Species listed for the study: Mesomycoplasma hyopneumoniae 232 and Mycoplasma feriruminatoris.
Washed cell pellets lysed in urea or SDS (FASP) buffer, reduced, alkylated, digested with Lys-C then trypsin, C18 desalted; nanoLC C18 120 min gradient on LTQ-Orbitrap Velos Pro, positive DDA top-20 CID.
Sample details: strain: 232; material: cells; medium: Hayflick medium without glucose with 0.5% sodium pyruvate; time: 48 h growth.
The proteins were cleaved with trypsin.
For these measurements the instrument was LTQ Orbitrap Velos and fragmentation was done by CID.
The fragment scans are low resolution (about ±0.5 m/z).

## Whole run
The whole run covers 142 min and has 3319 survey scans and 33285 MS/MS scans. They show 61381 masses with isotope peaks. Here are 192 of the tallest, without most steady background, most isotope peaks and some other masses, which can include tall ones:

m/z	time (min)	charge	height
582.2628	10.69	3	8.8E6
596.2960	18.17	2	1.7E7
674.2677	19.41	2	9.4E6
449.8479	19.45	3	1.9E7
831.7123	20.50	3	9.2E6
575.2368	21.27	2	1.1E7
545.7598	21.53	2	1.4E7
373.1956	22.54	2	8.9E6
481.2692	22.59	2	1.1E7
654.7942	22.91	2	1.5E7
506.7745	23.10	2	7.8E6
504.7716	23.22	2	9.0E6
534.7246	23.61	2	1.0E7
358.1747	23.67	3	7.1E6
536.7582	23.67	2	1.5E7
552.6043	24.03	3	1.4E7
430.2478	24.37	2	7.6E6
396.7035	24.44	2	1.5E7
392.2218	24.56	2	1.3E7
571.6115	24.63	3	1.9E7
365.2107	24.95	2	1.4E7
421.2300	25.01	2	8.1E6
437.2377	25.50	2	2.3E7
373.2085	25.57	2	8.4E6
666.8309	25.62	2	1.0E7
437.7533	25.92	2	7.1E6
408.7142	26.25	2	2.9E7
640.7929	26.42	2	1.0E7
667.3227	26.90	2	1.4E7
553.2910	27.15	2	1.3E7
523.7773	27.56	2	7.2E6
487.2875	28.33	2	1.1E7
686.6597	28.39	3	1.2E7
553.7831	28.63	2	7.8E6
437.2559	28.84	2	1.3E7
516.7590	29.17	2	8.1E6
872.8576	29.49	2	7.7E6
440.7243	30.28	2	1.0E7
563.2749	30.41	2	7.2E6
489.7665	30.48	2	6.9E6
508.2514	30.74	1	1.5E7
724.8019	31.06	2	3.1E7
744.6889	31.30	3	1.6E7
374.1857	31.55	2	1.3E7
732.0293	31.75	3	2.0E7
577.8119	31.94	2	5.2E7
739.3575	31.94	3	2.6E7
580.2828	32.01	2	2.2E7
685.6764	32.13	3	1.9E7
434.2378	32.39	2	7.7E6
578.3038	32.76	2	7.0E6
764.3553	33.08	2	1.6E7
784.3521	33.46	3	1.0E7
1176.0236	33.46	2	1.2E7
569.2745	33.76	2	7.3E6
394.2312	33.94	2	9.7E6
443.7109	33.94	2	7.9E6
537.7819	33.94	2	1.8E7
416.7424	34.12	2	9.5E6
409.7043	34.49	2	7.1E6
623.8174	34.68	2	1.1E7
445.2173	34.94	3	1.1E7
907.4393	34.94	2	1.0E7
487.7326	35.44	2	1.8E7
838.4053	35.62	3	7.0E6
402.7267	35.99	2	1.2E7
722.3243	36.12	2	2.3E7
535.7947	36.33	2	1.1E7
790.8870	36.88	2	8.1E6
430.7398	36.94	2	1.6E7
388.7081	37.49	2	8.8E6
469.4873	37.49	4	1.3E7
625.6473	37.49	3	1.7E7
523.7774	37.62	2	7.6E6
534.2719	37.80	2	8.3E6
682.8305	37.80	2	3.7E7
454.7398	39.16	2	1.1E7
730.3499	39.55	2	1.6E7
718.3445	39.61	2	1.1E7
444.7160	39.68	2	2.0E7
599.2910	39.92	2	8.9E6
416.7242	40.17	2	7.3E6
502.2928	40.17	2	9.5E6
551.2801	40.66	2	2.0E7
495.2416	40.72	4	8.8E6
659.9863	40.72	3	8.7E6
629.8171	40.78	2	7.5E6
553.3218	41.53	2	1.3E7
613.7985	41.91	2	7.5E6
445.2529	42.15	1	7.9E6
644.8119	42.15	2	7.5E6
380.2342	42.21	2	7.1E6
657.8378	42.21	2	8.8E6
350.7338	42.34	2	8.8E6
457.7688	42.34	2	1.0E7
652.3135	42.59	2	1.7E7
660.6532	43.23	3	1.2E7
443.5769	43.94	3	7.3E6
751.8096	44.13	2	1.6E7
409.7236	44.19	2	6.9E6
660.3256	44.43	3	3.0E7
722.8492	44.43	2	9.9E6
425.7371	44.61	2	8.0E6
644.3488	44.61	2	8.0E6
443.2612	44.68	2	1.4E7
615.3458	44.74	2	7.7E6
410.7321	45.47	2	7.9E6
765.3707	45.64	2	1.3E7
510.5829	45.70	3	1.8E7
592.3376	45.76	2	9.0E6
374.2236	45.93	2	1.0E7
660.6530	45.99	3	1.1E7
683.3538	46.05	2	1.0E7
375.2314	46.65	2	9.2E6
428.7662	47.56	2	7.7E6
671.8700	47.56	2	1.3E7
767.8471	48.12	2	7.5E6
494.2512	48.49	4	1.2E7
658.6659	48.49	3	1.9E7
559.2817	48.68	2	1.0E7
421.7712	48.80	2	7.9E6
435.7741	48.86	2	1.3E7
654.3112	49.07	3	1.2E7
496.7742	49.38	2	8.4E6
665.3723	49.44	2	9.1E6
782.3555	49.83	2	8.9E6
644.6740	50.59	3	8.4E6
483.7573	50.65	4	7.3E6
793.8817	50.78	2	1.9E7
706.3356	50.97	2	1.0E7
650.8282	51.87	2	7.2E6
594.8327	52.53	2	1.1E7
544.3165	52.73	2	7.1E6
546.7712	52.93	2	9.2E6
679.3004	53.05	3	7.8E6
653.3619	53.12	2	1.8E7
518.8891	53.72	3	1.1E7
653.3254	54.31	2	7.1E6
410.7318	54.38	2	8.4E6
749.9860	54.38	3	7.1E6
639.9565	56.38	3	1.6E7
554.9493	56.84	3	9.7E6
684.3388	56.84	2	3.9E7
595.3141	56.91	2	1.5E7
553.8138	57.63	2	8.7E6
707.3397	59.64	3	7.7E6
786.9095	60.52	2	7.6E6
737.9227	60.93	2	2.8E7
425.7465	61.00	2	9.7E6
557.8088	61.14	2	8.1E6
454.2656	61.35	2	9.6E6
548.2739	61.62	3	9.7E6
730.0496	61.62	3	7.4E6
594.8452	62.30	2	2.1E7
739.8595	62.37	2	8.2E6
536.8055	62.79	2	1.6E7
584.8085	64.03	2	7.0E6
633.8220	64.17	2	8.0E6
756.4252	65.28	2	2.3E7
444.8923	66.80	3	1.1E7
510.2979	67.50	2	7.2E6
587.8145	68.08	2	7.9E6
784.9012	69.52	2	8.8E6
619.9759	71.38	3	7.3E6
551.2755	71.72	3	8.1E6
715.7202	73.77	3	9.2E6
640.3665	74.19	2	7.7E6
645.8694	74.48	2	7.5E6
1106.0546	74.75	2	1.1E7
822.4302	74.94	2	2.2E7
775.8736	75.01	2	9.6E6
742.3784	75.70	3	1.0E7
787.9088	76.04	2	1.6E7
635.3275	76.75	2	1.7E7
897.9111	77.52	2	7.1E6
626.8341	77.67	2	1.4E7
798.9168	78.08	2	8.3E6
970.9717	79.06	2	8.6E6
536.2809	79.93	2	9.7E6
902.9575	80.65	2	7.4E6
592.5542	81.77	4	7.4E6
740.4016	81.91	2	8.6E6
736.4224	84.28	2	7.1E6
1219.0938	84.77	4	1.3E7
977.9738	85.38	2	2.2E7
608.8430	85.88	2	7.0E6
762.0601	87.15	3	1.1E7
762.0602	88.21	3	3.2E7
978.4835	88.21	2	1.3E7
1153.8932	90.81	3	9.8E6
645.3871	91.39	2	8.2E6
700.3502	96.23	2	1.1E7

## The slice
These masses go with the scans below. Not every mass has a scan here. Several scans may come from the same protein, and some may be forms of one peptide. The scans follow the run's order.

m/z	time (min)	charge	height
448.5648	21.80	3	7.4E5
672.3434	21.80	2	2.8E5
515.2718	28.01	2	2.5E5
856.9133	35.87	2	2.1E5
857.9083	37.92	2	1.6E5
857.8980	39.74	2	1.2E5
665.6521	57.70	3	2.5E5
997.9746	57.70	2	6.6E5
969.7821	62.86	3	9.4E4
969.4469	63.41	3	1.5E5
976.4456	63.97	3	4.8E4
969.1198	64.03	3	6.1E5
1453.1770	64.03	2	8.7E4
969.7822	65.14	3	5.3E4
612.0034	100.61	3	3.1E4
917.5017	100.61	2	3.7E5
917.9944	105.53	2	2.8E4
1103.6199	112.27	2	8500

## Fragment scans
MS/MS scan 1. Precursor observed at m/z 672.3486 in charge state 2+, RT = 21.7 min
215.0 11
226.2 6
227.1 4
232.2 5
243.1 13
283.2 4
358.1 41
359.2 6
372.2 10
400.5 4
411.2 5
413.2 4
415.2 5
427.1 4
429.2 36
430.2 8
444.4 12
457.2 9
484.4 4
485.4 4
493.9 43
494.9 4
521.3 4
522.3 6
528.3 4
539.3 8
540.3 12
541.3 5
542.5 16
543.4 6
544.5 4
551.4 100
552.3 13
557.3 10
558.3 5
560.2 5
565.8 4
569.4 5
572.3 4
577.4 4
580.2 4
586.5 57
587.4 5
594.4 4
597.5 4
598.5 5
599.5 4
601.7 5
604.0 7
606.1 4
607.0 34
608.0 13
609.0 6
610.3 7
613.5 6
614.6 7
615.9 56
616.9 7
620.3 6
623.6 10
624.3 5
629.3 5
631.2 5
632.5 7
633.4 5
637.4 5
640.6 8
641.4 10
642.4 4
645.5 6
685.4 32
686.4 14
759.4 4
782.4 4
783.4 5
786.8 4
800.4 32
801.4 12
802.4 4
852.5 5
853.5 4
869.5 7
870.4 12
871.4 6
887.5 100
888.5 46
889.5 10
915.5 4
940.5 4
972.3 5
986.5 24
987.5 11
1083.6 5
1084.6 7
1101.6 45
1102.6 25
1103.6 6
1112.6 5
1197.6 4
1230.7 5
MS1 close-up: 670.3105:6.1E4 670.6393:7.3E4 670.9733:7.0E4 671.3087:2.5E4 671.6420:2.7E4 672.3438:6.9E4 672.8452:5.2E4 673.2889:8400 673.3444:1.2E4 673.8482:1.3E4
Ions assigned:
* 551.4 = y10++
* 887.5 = y8
* 615.9 = y11++
* 888.5 = y8 isotope
* 1101.6 = y10
* 493.9 = y9++
* 358.1 = b3
* 429.2 = y4
* 607.0 = y11-H2O++
* 685.4 = y6
* 800.4 = y7
* 1102.6 = y10 isotope
* 986.5 = y9
* 542.5 = y10-H2O++
* 686.4 = y6 isotope
* 243.1 = b2
* 444.4 = y8++
* 540.3 = y5-NH3
* 870.4 = y8-NH3
* 801.4 = y7 isotope
* 215.0 = a2
* 987.5 = y9 isotope
* 557.3 = y5
* 641.4 = b6-H2O
* 372.2 = y3
* 457.2 = b4
* 539.3 = y5-H2O
* 430.2 = y4 isotope
* 869.5 = y8-H2O
* 1084.6 = y10-NH3
* 359.2 = b3 isotope
* 871.4 = y8-NH3 isotope
* 1083.6 = y10-H2O
* 783.4 = y7-NH3
* 541.3 = y5-NH3 isotope
* 558.3 = y5 isotope
* 1230.7 = y11
* 915.5 = b8
* 782.4 = y7-H2O
* 1197.6 = b11
* 642.4 = b6-H2O isotope
* 759.4 = a7
Sequence: IEDVSDQQGPKK (high)
Source protein: DUF1410 domain-containing protein (mhp446, Q600K9, Mesomycoplasma hyopneumoniae)

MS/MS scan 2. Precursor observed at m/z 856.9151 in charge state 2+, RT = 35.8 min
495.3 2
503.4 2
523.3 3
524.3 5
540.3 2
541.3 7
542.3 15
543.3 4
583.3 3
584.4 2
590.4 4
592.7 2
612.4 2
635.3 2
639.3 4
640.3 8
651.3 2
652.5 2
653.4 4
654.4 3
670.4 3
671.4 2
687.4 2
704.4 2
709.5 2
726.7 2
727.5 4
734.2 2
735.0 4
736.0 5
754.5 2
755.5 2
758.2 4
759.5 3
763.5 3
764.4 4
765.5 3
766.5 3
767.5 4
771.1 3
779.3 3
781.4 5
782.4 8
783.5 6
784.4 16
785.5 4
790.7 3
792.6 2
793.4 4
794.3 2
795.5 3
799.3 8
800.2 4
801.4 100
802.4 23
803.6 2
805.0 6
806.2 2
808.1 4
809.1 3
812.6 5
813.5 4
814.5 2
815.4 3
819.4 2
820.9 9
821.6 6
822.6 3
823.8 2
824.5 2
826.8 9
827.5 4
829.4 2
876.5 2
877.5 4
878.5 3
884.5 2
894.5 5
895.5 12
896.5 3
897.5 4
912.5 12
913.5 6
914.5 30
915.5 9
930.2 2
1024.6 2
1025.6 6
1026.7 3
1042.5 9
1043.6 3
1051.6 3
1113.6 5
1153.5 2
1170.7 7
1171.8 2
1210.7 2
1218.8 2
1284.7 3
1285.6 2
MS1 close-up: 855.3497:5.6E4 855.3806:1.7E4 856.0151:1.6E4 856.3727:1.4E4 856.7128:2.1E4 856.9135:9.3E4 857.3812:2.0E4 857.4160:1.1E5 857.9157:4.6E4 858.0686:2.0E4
Ions assigned:
* 801.4 = y7
* 914.5 = y8
* 802.4 = y7 isotope
* 784.4 = y7-NH3
* 895.5 = b9-NH3
* 912.5 = b9
* 1042.5 = y9
* 915.5 = y8 isotope
* 799.3 = b8
* 782.4 = b8-NH3
* 1170.7 = y11
* 913.5 = b9 isotope
* 894.5 = b9-H2O
* 781.4 = b8-H2O
* 1113.6 = y10
* 653.4 = b7-H2O
* 800.2 = b8 isotope
* 897.5 = y8-NH3
* 785.5 = y7-NH3 isotope
* 590.4 = y5
* 583.3 = b6-NH3
* 1043.6 = y9 isotope
* 1284.7 = y12
* 704.4 = y6
* 1285.6 = y12 isotope
* 1171.8 = y11 isotope
* 503.4 = y4
Sequence: LEGENGAQLPNSNQNK (very high)
Source protein: DUF1410 domain-containing protein (mhp446, Q600K9, Mesomycoplasma hyopneumoniae)

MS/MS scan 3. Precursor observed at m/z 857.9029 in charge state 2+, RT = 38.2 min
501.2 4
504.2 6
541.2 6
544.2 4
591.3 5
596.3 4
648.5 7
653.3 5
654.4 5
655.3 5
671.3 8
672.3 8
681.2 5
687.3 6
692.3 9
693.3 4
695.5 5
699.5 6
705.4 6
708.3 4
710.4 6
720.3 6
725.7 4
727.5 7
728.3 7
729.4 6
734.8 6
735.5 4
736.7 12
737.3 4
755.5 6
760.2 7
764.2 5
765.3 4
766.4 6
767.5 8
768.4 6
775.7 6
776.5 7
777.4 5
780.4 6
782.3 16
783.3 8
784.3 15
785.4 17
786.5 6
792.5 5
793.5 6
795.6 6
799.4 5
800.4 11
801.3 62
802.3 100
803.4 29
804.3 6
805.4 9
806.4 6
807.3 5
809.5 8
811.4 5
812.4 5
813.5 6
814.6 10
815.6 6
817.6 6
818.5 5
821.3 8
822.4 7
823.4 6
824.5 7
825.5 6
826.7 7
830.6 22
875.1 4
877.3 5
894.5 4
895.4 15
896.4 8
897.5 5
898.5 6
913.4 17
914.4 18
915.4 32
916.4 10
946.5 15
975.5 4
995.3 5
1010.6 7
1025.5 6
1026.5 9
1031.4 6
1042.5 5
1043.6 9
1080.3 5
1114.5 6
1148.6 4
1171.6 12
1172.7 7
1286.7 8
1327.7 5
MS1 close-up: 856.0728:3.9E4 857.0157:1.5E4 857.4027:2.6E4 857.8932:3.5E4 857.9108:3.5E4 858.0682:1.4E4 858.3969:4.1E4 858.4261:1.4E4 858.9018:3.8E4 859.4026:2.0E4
Ions assigned:
* 802.3 = y7
* 801.3 = y15++
* 915.4 = y8
* 803.4 = y7 isotope
* 785.4 = y7-NH3
* 913.4 = b9
* 782.3 = b8-H2O
* 895.4 = b9-H2O
* 784.3 = y7-H2O
* 1171.6 = y11
* 800.4 = b8
* 916.4 = y8 isotope
* 1043.6 = y9
* 1026.5 = y9-NH3
* 672.3 = b7
* 1286.7 = y12
* 1172.7 = y11 isotope
* 705.4 = y6
* 687.3 = y6-H2O
* 898.5 = y8-NH3
* 1025.5 = y9-H2O
* 786.5 = y7-NH3 isotope
* 1114.5 = y10
* 504.2 = y4
* 654.4 = b7-H2O
* 591.3 = y5
* 544.2 = b5
Sequence: LEGEN(+0.98)GAQLPNSNQN(+0.98)K (low); else LEGEN(+0.98)GAQLPNSN(+0.98)QNK (very low); else LEGEN(+0.98)GAQLPNSNQ(+0.98)NK (very low)
Localization is not certain.
Source protein: DUF1410 domain-containing protein (mhp446, Q600K9, Mesomycoplasma hyopneumoniae)

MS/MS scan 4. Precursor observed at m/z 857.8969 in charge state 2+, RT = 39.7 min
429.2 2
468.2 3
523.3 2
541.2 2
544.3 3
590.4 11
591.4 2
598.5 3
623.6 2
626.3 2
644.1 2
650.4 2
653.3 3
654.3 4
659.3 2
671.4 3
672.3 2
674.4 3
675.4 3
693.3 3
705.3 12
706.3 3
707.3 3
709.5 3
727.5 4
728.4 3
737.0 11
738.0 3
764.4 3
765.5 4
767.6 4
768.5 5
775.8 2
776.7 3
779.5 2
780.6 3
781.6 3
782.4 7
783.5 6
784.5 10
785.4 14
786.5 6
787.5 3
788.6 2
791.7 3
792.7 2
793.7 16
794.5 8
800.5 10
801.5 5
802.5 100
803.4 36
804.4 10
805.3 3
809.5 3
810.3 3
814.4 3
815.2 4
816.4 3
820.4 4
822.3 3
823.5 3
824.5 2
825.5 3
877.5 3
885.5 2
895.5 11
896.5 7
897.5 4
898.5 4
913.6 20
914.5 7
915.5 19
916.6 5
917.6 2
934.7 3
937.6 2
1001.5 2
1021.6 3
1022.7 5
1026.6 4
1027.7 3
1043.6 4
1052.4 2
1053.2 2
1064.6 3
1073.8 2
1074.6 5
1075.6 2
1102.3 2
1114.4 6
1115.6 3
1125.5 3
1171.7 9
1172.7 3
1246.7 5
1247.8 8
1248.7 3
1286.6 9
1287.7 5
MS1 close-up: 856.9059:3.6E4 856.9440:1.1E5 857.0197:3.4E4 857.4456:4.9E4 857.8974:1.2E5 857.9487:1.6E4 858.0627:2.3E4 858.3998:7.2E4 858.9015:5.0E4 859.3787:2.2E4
Ions assigned:
* 802.5 = y7
* 803.4 = y7 isotope
* 913.6 = b9
* 915.5 = y8
* 785.4 = y7-NH3
* 705.3 = y6
* 590.4 = y5
* 737.0 = y14++
* 895.5 = b9-H2O
* 784.5 = y7-H2O
* 800.5 = b8
* 1286.6 = y12
* 1171.7 = y11
* 782.4 = b8-H2O
* 914.5 = b9 isotope
* 786.5 = y7-NH3 isotope
* 1287.7 = y12 isotope
* 916.6 = y8 isotope
* 654.3 = b7-H2O
* 1043.6 = y9
* 706.3 = y6 isotope
* 544.3 = b5
* 1172.7 = y11 isotope
* 1125.5 = b11
* 591.4 = y5 isotope
* 429.2 = b4
Sequence: LEGEN(+0.98)GAQLPN(+0.98)SNQNK (moderate); else LEGEN(+0.98)GAQLPNSNQN(+0.98)K (very low); else LEGEN(+0.98)GAQLPNSN(+0.98)QNK (very low)
Localization is not certain.
Source protein: DUF1410 domain-containing protein (mhp446, Q600K9, Mesomycoplasma hyopneumoniae)

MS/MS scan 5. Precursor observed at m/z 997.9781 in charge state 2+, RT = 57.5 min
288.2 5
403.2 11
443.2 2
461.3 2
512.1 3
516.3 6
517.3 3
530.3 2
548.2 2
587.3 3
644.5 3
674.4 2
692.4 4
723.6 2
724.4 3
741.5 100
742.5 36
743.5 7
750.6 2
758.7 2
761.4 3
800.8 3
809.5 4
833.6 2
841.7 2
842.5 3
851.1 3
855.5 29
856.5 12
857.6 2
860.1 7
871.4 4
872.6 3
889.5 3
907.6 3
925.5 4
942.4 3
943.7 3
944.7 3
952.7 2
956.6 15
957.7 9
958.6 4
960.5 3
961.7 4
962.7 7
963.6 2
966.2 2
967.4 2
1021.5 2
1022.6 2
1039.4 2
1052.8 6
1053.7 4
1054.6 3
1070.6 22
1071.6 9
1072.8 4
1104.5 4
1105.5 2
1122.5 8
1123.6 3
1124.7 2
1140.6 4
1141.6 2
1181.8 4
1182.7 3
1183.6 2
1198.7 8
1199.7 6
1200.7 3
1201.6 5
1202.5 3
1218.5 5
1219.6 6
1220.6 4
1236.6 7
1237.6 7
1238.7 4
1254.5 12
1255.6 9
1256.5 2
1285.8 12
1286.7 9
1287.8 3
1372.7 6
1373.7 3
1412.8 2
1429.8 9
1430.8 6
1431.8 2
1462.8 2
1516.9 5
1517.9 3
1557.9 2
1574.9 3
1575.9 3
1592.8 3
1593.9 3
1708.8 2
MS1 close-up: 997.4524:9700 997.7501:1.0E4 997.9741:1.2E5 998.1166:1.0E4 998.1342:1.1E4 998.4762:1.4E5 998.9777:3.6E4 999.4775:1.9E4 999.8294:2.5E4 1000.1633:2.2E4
Ions assigned:
* 741.5 = y6
* 742.5 = y6 isotope
* 855.5 = y7
* 1070.6 = y9
* 956.6 = y8
* 1285.8 = y11
* 856.5 = y7 isotope
* 1254.5 = b12
* 403.2 = y3
* 1429.8 = y13
* 1071.6 = y9 isotope
* 957.7 = y8 isotope
* 1255.6 = b12 isotope
* 1286.7 = y11 isotope
* 1122.5 = b11-H2O
* 1198.7 = y10
* 1237.6 = b12-NH3
* 1236.6 = b12-H2O
* 1372.7 = y12
* 516.3 = y4
* 1199.7 = y10 isotope
* 1430.8 = y13 isotope
* 288.2 = y2
* 1238.7 = b12-NH3 isotope
* 1140.6 = b11
* 925.5 = b9
* 644.5 = y5
* 1373.7 = y12 isotope
* 1592.8 = b15
* 1593.9 = b15 isotope
* 517.3 = y4 isotope
* 1021.5 = b10-H2O
* 461.3 = b4-H2O
* 548.2 = b5-H2O
* 1141.6 = b11 isotope
* 1039.4 = b10
Sequence: EFTTSGSSQNTNPQLDLR (very high)
Source protein: DUF1410 domain-containing protein (mhp446, Q600K9, Mesomycoplasma hyopneumoniae)

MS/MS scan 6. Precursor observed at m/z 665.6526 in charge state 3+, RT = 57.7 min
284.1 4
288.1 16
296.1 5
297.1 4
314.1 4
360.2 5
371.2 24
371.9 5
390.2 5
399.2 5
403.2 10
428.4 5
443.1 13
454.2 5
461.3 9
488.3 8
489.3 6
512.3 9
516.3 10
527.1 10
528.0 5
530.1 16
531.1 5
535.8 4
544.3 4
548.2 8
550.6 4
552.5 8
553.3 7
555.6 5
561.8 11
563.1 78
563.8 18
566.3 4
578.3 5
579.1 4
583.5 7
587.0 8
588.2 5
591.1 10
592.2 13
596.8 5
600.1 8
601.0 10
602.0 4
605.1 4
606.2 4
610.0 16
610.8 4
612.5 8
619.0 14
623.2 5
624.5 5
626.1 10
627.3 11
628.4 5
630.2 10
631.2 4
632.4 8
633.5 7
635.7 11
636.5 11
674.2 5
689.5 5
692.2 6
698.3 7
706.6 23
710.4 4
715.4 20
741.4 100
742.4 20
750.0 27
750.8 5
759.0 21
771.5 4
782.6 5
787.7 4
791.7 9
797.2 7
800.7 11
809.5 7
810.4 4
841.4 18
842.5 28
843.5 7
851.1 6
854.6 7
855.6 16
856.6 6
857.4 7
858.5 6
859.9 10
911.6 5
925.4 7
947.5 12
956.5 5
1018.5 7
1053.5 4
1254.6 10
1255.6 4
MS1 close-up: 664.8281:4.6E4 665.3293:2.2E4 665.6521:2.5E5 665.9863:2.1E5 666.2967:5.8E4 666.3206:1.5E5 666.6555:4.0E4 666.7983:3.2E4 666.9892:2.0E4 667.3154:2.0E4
Same neutral mass as scan 5, in a different charge state and at about the same time. Shared peaks include scan 5's b9, b12, y2, y3, y4, y6, y7 and y8.
Ions assigned:
* 741.4 = y6
* 371.2 = y6++
* 759.0 = y14++
* 742.4 = y6 isotope
* 715.4 = y13++
* 855.6 = y7
* 288.1 = y2
* 619.0 = b12-H2O++
* 627.3 = y5-NH3
* 561.8 = b11-H2O++
* 403.2 = y3
* 516.3 = y4
* 1254.6 = b12
* 859.9 = y16++
* 461.3 = b4-H2O
* 548.2 = b5-H2O
* 809.5 = y15++
* 925.4 = b9
* 797.2 = b8
* 692.2 = b7-H2O
* 856.6 = y7 isotope
* 956.5 = y8
* 628.4 = y5-NH3 isotope
* 360.2 = b3-H2O
* 623.2 = b6
* 1255.6 = b12 isotope
* 566.3 = b5
* 535.8 = y9++
* 710.4 = b7
Sequence: EFTTSGSSQNTNPQLDLR (very high)
Source protein: DUF1410 domain-containing protein (mhp446, Q600K9, Mesomycoplasma hyopneumoniae)

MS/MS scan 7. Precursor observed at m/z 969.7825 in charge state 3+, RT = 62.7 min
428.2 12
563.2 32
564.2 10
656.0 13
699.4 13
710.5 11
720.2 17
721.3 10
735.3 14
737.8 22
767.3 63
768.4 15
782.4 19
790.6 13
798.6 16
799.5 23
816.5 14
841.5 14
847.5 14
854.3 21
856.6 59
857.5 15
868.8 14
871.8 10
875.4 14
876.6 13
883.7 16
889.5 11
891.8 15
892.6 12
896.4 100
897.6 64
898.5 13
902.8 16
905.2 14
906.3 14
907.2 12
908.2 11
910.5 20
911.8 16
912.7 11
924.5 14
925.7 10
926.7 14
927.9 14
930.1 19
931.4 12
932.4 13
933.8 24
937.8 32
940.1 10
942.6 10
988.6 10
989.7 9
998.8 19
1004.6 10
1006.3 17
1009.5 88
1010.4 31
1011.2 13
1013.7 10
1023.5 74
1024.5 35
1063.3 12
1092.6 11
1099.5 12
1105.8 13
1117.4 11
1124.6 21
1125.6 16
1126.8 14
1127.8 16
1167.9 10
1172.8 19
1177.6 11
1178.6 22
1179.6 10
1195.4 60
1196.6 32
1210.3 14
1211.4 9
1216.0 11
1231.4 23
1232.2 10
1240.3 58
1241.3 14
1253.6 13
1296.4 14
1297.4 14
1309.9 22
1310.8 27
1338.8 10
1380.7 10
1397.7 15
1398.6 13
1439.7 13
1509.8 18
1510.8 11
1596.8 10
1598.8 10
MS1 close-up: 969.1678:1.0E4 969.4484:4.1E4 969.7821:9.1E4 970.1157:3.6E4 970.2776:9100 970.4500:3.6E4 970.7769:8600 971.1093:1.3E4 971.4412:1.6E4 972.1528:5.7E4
Ions assigned:
* 896.4 = y8
* 1009.5 = y9
* 1023.5 = b9
* 897.6 = y8 isotope
* 767.3 = y7
* 1195.4 = b11
* 856.6 = y16++
* 1240.3 = y23++
* 1024.5 = b9 isotope
* 1196.6 = b11 isotope
* 563.2 = y5
* 1010.4 = y9 isotope
* 799.5 = y15++
* 1124.6 = b10
* 910.5 = b8
* 782.4 = b7
* 1172.8 = b22++
* 1509.8 = b14
* 1127.8 = y21++
* 1125.6 = b10 isotope
* 768.4 = y7 isotope
* 891.8 = y17++
* 1397.7 = y13
* 1253.6 = y11
* 1398.6 = y13 isotope
* 699.4 = y13++
* 428.2 = b4
* 1177.6 = b11-H2O
* 1216.0 = b23++
* 1510.8 = b14 isotope
* 710.5 = y6
* 564.2 = y5 isotope
* 942.6 = y18++
* 1380.7 = b26++
* 1596.8 = b15
Sequence: VAEQPQEQITANEASGN(+0.98)EIEGFSNSQK with an M+1 precursor (high)
Source protein: DUF1410 domain-containing protein (mhp446, Q600K9, Mesomycoplasma hyopneumoniae)

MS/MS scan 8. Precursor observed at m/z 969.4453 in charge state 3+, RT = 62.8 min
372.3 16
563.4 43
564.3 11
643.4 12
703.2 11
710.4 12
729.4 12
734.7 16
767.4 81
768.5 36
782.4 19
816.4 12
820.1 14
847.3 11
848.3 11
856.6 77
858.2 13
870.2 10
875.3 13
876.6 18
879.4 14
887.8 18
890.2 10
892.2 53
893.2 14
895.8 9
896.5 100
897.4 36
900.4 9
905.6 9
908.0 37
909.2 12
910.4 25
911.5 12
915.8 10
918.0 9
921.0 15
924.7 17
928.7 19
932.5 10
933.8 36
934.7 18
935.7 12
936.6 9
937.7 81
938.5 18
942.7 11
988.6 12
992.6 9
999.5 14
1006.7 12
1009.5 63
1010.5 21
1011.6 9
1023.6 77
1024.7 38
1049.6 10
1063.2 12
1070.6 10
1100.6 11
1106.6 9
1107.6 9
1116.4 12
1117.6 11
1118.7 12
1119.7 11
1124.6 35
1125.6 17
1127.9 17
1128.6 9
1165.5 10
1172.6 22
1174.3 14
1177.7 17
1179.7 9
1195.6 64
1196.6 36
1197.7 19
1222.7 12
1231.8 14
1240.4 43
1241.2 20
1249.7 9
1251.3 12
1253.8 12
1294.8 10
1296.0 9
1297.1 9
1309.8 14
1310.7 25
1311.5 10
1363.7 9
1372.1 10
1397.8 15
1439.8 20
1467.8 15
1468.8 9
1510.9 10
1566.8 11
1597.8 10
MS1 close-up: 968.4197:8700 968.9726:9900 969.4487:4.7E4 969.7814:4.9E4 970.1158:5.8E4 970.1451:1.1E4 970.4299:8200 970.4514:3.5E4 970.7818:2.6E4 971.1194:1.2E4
Ions assigned:
* 896.5 = y8
* 767.4 = y7
* 1023.6 = b9
* 856.6 = y16++
* 1195.6 = b11
* 1009.5 = y9
* 892.2 = y17++
* 1240.4 = y23++
* 563.4 = y5
* 1024.7 = b9 isotope
* 1196.6 = b11 isotope
* 897.4 = y8 isotope
* 768.5 = y7 isotope
* 1124.6 = b10
* 910.4 = b8
* 1310.7 = y12
* 1172.6 = b22++
* 1010.5 = y9 isotope
* 782.4 = b7
* 1125.6 = b10 isotope
* 1177.7 = b11-H2O
* 1309.8 = b12
* 879.4 = y8-NH3
* 710.4 = y6
* 911.5 = b8 isotope
* 1063.2 = y20++
* 942.7 = y18++
* 564.3 = y5 isotope
* 1597.8 = y15
* 1070.6 = b20++
* 992.6 = y9-NH3
* 1107.6 = b10-NH3
* 1106.6 = b10-H2O
Sequence: VAEQPQEQITANEASGN(+0.98)EIEGFSNSQK (low); else VAEQPQEQITAN(+0.98)EASGNEIEGFSNSQK (low)
Localization is not certain.
Source protein: DUF1410 domain-containing protein (mhp446, Q600K9, Mesomycoplasma hyopneumoniae)

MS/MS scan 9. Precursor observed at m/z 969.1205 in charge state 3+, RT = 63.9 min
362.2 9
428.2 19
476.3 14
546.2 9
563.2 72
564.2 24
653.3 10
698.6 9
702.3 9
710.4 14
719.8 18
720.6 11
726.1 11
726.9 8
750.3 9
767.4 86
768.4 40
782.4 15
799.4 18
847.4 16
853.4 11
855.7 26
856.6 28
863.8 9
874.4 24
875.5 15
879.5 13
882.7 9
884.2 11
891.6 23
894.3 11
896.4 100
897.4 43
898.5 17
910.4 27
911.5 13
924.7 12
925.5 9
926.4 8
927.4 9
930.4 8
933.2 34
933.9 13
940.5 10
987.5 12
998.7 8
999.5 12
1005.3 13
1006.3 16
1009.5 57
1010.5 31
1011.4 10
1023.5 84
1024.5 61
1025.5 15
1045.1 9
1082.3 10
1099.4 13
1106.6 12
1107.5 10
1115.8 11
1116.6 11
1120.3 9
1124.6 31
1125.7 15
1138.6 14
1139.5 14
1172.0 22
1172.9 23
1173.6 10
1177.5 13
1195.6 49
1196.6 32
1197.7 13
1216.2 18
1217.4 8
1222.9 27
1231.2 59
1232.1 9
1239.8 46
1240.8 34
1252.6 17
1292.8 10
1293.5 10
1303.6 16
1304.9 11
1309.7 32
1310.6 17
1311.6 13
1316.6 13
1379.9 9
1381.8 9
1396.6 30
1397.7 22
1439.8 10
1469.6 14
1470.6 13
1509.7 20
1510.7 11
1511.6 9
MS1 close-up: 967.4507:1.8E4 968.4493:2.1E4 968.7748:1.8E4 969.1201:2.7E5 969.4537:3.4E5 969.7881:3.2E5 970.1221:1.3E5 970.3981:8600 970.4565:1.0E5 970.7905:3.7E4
Ions assigned:
* 896.4 = y8
* 767.4 = y7
* 1023.5 = b9
* 563.2 = y5
* 1024.5 = b9 isotope
* 1009.5 = y9
* 1195.6 = b11
* 1239.8 = y23++
* 897.4 = y8 isotope
* 768.4 = y7 isotope
* 1196.6 = b11 isotope
* 1309.7 = y12 or b12
* 1124.6 = b10
* 1010.5 = y9 isotope
* 1396.6 = y13
* 910.4 = b8
* 564.2 = y5 isotope
* 891.6 = y17++
* 1397.7 = y13 isotope
* 1172.0 = b22++
* 1509.7 = b14
* 428.2 = b4
* 719.8 = b13++
* 1252.6 = y11
* 1303.6 = y24++
* 782.4 = b7
* 1125.7 = b10 isotope
* 710.4 = y6
* 1138.6 = y10
* 476.3 = y4
* 911.5 = b8 isotope
* 1106.6 = b10-H2O
* 1510.7 = b14 isotope
* 653.3 = b6
* 750.3 = y7-NH3
* 362.2 = y3
* 998.7 = y19++
Sequence: VAEQPQEQITANEASGNEIEGFSNSQK (very high)
Source protein: DUF1410 domain-containing protein (mhp446, Q600K9, Mesomycoplasma hyopneumoniae)

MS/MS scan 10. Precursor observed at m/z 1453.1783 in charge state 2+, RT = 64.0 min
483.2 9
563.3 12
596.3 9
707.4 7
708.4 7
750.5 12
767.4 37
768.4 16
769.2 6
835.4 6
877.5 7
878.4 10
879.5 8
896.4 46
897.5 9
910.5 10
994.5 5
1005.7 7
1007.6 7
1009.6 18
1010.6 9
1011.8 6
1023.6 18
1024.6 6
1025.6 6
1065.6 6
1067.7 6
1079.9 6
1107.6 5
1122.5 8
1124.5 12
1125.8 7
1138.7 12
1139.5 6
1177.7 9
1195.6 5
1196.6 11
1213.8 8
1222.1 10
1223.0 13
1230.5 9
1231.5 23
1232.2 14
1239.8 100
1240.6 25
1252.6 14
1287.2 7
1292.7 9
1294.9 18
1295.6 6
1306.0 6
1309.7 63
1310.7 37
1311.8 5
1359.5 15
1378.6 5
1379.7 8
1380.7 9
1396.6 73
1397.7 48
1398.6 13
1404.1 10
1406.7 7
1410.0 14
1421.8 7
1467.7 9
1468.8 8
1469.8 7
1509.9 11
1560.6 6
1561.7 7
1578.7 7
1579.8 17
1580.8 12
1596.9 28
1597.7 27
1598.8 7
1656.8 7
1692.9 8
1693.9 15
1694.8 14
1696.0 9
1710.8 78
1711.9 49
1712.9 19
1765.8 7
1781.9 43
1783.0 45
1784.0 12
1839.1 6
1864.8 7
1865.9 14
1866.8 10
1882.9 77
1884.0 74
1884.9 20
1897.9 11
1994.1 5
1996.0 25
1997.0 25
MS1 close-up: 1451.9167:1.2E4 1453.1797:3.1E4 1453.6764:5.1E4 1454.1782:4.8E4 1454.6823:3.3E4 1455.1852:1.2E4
The same neutral mass as scan 9, in a different charge state and at about the same time. Shared peaks include that scan's y5, y7, y8, y9, y10, y11, y13 and y23++.
Ions assigned:
* 1239.8 = y23++
* 1710.8 = y16
* 1882.9 = y18
* 1884.0 = y18 isotope
* 1396.6 = y13
* 1309.7 = y12 or b12
* 1711.9 = y16 isotope
* 1397.7 = y13 isotope
* 896.4 = y8
* 1783.0 = y17 isotope
* 1781.9 = y17
* 767.4 = y7
* 1596.9 = b15 or y15
* 1996.0 = y19
* 1997.0 = y19 isotope
* 1009.6 = y9
* 1023.6 = b9
* 1579.8 = b15-NH3
* 768.4 = y7 isotope
* 1693.9 = y16-NH3
* 1252.6 = y11
* 1694.8 = y16-NH3 isotope
* 1865.9 = y18-NH3
* 1124.5 = b10
* 563.3 = y5
* 1580.8 = b15-NH3 isotope
* 1138.7 = y10
* 750.5 = y7-NH3
* 1509.9 = b14
* 1866.8 = y18-NH3 isotope
* 910.5 = b8
* 878.4 = y8-H2O
* 1010.6 = y9 isotope
* 1177.7 = b11-H2O
* 1292.7 = b12-NH3 or y12-NH3
* 897.5 = y8 isotope
* 1467.7 = y14
* 1468.8 = y14 isotope
* 1692.9 = y16-H2O
* 1379.7 = y13-NH3
* 1005.7 = b9-H2O
* 1864.8 = y18-H2O
* 1421.8 = b13-NH3
* 1024.6 = b9 isotope
* 1139.5 = y10 isotope
* 1195.6 = b11
* 1107.6 = b10-NH3
Sequence: VAEQPQEQITANEASGNEIEGFSNSQK (very high)
Source protein: DUF1410 domain-containing protein (mhp446, Q600K9, Mesomycoplasma hyopneumoniae)

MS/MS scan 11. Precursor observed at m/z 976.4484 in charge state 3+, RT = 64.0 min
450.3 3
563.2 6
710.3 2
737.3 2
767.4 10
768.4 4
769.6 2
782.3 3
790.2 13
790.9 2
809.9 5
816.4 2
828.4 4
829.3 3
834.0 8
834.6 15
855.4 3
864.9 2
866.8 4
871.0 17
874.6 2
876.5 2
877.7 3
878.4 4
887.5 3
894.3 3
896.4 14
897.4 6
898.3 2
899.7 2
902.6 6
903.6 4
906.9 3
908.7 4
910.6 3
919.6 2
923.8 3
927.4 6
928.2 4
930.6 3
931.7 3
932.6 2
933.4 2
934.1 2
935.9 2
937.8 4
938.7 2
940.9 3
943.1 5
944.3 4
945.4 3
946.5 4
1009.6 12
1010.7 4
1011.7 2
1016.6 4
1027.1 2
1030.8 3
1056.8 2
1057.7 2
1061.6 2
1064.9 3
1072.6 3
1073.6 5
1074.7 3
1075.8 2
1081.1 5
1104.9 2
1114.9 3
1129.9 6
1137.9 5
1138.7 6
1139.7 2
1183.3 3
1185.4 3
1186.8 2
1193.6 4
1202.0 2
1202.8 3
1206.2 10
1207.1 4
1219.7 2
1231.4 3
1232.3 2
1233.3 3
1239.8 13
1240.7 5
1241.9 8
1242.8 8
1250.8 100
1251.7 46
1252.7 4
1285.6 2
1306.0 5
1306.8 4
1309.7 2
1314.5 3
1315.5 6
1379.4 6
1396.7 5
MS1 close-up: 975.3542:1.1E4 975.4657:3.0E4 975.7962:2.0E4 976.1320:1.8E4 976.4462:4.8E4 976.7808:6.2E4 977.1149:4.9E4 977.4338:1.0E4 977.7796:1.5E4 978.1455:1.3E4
Compared with scan 10, the neutral mass is about 21.98 Da heavier. The peaks in common include that scan's b8, y5, y7, y8 and y13. Moved by the same mass, divided by the ion's charge: scan 10's y23++ to 1250.8.
Ions assigned:
* 1250.8 = y23++
* 896.4 = y8
* 1009.6 = y9 or y19++
* 767.4 = y7
* 1241.9 = y23-H2O++ or y23-NH3++
* 897.4 = y8 isotope
* 563.2 = y5
* 1396.7 = y13
* 768.4 = y7 isotope
* 910.6 = b8
* 782.3 = b7
* 710.3 = y6
Sequence: VAEQPQEQITANEASGNEIEGFSNSQK + a sodium ion in place of a proton (+21.982 Da) (site open) (high)
Source protein: DUF1410 domain-containing protein (mhp446, Q600K9, Mesomycoplasma hyopneumoniae)

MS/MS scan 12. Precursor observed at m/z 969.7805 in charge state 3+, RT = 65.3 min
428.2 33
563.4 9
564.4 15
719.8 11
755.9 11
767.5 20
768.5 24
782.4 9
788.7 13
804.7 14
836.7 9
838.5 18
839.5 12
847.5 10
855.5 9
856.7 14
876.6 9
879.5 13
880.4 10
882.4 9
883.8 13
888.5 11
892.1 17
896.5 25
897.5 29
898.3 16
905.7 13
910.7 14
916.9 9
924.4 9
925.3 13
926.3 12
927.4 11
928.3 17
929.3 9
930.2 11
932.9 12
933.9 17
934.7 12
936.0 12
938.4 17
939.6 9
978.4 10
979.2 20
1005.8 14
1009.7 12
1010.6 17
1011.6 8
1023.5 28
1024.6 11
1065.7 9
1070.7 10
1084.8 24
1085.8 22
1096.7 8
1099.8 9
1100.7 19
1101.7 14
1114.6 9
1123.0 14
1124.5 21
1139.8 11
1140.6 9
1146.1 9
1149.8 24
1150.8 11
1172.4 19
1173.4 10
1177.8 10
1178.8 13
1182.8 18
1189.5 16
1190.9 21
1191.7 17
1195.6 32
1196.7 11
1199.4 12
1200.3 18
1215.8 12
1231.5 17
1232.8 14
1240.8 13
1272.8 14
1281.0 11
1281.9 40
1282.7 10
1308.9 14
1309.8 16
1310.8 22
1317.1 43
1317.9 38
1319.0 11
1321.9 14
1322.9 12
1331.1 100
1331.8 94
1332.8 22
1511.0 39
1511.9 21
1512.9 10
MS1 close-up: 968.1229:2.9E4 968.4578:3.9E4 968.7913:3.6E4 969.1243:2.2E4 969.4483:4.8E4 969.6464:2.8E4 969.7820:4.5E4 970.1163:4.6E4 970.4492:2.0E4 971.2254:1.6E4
Ions assigned:
* 1317.1 = b25++
* 428.2 = b4
* 1195.6 = b11
* 897.5 = y8
* 1023.5 = b9
* 768.5 = y7
* 1310.8 = y12 or b12
* 1010.6 = y9
* 898.3 = y8 isotope
* 564.4 = y5
* 879.5 = y8-H2O
* 1240.8 = y23++
* 1024.6 = b9 isotope
* 1196.7 = b11 isotope
* 755.9 = b14++
* 1070.7 = b20++
* 782.4 = b7
* 1011.6 = y9 isotope
Sequence: VAEQPQEQITAN(+0.98)EASGNEIEGFSN(+0.98)SQK (very low); else VAEQPQEQITANEASGN(+0.98)EIEGFSN(+0.98)SQK (very low); else VAEQPQEQITAN(+0.98)EASGNEIEGFSNSQK with an M+1 precursor (very low); else VAEQPQEQITAN(+0.98)EASGNEIEGFSNSQ(+0.98)K (very low)
Source protein: DUF1410 domain-containing protein (mhp446, Q600K9, Mesomycoplasma hyopneumoniae), if the peptide is right

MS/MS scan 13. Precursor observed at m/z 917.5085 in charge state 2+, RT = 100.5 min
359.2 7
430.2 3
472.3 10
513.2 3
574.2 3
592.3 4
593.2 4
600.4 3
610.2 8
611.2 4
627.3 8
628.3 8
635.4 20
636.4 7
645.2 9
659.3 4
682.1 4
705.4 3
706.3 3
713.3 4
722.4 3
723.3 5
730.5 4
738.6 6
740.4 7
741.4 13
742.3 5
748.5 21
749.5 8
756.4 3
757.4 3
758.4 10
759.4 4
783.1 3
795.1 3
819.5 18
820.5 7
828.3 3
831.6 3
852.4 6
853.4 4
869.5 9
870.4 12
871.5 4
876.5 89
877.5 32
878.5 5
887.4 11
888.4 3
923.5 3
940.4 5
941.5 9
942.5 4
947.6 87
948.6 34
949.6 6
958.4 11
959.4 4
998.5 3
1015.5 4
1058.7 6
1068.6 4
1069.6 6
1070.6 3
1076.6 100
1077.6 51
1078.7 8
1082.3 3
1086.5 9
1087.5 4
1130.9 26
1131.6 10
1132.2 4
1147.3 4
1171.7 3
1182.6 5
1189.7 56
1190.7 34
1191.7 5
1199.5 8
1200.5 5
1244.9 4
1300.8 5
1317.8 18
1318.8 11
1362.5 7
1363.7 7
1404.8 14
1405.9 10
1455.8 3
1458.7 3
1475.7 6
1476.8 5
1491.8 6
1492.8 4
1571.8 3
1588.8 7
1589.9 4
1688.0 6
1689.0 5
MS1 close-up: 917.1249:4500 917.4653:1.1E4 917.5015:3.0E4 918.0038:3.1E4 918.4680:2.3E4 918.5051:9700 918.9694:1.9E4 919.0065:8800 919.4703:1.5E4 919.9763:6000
Ions assigned:
* 1076.6 = y10
* 876.5 = y8
* 947.6 = y9
* 1189.7 = y11
* 1077.6 = y10 isotope
* 1190.7 = y11 isotope
* 948.6 = y9 isotope
* 877.5 = y8 isotope
* 748.5 = y6
* 635.4 = y5
* 1317.8 = y12
* 819.5 = y7
* 1404.8 = y13
* 741.4 = b7-NH3
* 870.4 = b8-NH3
* 1318.8 = y12 isotope
* 887.4 = b8
* 958.4 = b9
* 1405.9 = y13 isotope
* 472.3 = y4
* 758.4 = b7
* 941.5 = b9-NH3
* 1086.5 = b11
* 645.2 = b6
* 869.5 = b8-H2O
* 627.3 = b6-H2O
* 749.5 = y6 isotope
* 1199.5 = b12
* 820.5 = y7 isotope
* 359.2 = y3
* 740.4 = b7-H2O
* 636.4 = y5 isotope
* 1475.7 = b14
* 1491.8 = y14
* 1688.0 = b16
* 1069.6 = b11-NH3
* 1476.8 = b14 isotope
* 940.4 = b9-H2O
* 742.3 = b7-NH3 isotope
* 1300.8 = y12-NH3
* 1200.5 = b12 isotope
* 1689.0 = b16 isotope
* 1182.6 = b12-NH3
* 959.4 = b9 isotope
* 1068.6 = b11-H2O
* 730.5 = y6-H2O
* 759.4 = b7 isotope
* 871.5 = b8-NH3 isotope
* 942.5 = b9-NH3 isotope
* 1492.8 = y14 isotope
* 1087.5 = b11 isotope
* 1015.5 = b10
* 888.4 = b8 isotope
* 1458.7 = b14-NH3
* 430.2 = b4
* 998.5 = b10-NH3
* 1571.8 = b15-NH3
* 1070.6 = b11-NH3 isotope
* 1171.7 = y11-H2O
Sequence: LDNSSQLEAGALYLLVK (high)
Source protein: DUF1410 domain-containing protein (mhp446, Q600K9, Mesomycoplasma hyopneumoniae)

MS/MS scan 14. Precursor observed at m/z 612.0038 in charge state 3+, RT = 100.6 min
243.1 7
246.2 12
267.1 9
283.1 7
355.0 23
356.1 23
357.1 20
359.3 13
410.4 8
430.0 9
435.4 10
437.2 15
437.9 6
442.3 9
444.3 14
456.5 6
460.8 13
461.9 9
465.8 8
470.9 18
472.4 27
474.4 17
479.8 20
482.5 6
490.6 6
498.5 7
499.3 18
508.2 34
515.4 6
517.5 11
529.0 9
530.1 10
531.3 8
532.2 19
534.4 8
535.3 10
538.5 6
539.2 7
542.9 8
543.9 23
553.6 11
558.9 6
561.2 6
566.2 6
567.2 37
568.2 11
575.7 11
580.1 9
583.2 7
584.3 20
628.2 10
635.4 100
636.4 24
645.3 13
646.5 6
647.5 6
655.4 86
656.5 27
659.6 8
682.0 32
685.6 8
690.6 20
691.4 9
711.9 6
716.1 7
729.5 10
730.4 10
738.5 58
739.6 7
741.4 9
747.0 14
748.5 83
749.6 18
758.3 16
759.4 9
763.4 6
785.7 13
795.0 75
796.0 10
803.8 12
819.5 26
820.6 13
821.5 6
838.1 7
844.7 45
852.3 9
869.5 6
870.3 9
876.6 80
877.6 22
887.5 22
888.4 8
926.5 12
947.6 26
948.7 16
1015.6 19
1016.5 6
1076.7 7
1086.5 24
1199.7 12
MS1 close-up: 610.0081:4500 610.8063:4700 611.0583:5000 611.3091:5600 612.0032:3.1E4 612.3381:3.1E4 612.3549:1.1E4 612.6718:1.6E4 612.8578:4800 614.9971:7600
Same neutral mass as scan 13, at another charge and at about the same time. Shared peaks include that scan's y3, y4, y5, y6, y7, y8, y9 and y10.
Ions assigned:
* 635.4 = y5
* 748.5 = y6
* 876.6 = y8
* 795.0 = b15++
* 738.5 = b14++
* 844.7 = b16++
* 508.2 = b10++
* 682.0 = b13++
* 472.4 = y4
* 819.5 = y7
* 947.6 = y9
* 636.4 = y5 isotope
* 1086.5 = b11
* 543.9 = b11++
* 887.5 = b8
* 877.6 = y8 isotope
* 479.8 = b9++
* 1015.6 = b10
* 499.3 = b10-H2O++ or b5-H2O
* 749.6 = y6 isotope
* 470.9 = b9-H2O++
* 474.4 = y9++
* 948.7 = y9 isotope
* 758.3 = b7
* 444.3 = b8++
* 645.3 = b6
* 359.3 = y3
* 820.6 = y7 isotope
* 1199.7 = b12
* 246.2 = y2
* 803.8 = y15++
* 730.4 = a7 or y6-H2O
* 628.2 = b6-NH3
* 435.4 = b8-H2O++
* 741.4 = b7-NH3
* 759.4 = b7 isotope
* 410.4 = y7++
* 888.4 = b8 isotope
* 659.6 = y12++
* 1076.7 = y10
* 1016.5 = b10 isotope
Sequence: LDNSSQLEAGALYLLVK (very high)
Source protein: DUF1410 domain-containing protein (mhp446, Q600K9, Mesomycoplasma hyopneumoniae)

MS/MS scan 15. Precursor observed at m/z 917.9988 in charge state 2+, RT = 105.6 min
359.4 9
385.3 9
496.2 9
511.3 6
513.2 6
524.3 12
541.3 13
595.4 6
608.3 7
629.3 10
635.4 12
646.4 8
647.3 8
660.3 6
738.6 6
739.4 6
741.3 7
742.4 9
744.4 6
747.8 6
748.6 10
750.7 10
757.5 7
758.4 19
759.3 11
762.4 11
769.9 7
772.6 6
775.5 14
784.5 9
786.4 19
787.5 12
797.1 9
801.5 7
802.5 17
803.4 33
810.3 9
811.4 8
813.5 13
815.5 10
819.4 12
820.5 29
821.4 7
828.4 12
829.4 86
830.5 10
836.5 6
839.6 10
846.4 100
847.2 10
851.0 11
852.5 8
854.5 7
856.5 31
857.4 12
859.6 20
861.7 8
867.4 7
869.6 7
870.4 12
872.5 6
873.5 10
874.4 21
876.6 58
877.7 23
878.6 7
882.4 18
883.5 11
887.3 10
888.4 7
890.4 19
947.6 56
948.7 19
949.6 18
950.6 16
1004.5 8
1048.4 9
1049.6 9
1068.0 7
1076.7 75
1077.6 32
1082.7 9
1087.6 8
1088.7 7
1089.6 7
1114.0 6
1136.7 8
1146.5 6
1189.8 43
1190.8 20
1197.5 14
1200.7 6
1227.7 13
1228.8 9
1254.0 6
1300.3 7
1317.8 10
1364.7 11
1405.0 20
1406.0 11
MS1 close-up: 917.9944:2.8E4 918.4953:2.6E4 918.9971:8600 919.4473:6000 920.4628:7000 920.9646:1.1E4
Against scan 13, the neutral mass is about 0.98 Da heavier. Shared peaks include scan 13's y6, y7, y8, y9, y10, y11, y12 and y13.
Ions assigned:
* 1076.7 = y10
* 876.6 = y8
* 947.6 = y9
* 1189.8 = y11
* 1077.6 = y10 isotope
* 877.7 = y8 isotope
* 859.6 = y8-NH3
* 1405.0 = y13
* 1190.8 = y11 isotope
* 948.7 = y9 isotope
* 802.5 = y7-NH3
* 635.4 = y5
* 819.4 = y7
* 870.4 = b8-H2O
* 1406.0 = y13 isotope
* 629.3 = b6-NH3
* 748.6 = y6
* 1317.8 = y12
* 359.4 = y3
* 742.4 = b7-NH3
* 646.4 = b6
* 1087.6 = b11
* 861.7 = y16++
* 741.3 = b7-H2O
* 1200.7 = b12
Sequence: LDN(+0.98)SSQLEAGALYLLVK (moderate)
Source protein: DUF1410 domain-containing protein (mhp446, Q600K9, Mesomycoplasma hyopneumoniae), if the peptide is right

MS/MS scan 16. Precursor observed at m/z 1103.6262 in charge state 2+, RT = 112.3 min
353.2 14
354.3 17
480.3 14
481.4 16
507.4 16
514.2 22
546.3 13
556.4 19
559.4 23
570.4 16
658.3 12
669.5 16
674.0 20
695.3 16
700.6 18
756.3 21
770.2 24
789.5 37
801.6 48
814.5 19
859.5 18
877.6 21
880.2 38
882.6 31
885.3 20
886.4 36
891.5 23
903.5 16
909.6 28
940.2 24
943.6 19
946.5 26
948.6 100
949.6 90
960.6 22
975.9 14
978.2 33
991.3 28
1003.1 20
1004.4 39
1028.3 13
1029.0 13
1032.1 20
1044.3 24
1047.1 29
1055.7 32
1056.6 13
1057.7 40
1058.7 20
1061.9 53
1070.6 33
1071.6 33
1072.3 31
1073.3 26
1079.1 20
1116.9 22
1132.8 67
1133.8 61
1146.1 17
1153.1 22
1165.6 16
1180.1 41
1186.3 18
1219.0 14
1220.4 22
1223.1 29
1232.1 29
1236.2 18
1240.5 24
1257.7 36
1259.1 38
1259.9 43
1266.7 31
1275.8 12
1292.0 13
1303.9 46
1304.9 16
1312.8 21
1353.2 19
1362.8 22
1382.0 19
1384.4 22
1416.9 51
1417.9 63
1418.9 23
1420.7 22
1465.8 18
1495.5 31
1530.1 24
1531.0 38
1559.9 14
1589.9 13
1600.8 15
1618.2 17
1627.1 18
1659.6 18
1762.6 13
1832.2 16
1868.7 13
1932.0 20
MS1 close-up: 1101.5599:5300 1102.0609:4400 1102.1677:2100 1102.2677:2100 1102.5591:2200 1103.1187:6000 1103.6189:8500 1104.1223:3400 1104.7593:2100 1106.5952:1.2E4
Ions assigned:
* 948.6 = y8
* 1132.8 = y10
* 1061.9 = y9
* 1416.9 = y13
* 801.6 = y7
* 789.5 = b7
* 1257.7 = b12
* 886.4 = y16++
* 1055.7 = b10-H2O
* 1530.1 = y14
* 559.4 = y5
* 960.6 = b9
* 943.6 = b9-NH3
* 903.5 = b8
* 1056.6 = b10-H2O isotope
* 546.3 = b5-NH3
Sequence: VYTAQIINGLAIFEINGLQK with an M+1 precursor (high)
Source protein: DUF1410 domain-containing protein (mhp446, Q600K9, Mesomycoplasma hyopneumoniae)

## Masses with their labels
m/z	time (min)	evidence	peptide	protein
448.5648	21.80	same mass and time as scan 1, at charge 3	IEDVSDQQGPKK	mhp446
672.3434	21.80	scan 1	IEDVSDQQGPKK	mhp446
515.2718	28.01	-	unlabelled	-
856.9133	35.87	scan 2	LEGENGAQLPNSNQNK	mhp446
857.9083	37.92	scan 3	LEGEN(+0.98)GAQLPNSNQN(+0.98)K (site uncertain)	mhp446
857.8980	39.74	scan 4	LEGEN(+0.98)GAQLPN(+0.98)SNQNK (site uncertain)	mhp446
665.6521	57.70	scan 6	EFTTSGSSQNTNPQLDLR	mhp446
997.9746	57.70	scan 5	EFTTSGSSQNTNPQLDLR	mhp446
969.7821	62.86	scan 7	VAEQPQEQITANEASGN(+0.98)EIEGFSNSQK with an M+1 precursor	mhp446
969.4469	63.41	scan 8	VAEQPQEQITANEASGN(+0.98)EIEGFSNSQK (site uncertain)	mhp446
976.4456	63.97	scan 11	VAEQPQEQITANEASGNEIEGFSNSQK plus a sodium ion in place of a proton (+21.982 Da), site not determined	mhp446
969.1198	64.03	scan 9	VAEQPQEQITANEASGNEIEGFSNSQK	mhp446
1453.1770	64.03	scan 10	VAEQPQEQITANEASGNEIEGFSNSQK	mhp446
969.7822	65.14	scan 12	VAEQPQEQITAN(+0.98)EASGNEIEGFSN(+0.98)SQK (only a guess)	mhp446, if the peptide is right
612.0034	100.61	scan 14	LDNSSQLEAGALYLLVK	mhp446
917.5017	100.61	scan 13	LDNSSQLEAGALYLLVK	mhp446
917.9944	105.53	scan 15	LDN(+0.98)SSQLEAGALYLLVK (uncertain)	mhp446, if the peptide is right
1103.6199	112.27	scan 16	VYTAQIINGLAIFEINGLQK with an M+1 precursor	mhp446

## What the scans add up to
- Scans 1, 2, 3, 4, 5, 6, 7, 8, 9, 10, 11, 13, 14 and 16: 6 peptides of DUF1410 domain-containing protein (mhp446, Q600K9, Mesomycoplasma hyopneumoniae). These scans cover residues 1418-1453, 1464-1490 and 1562-1608 of its 3834 residues. Scans 12 and 15 may belong here too.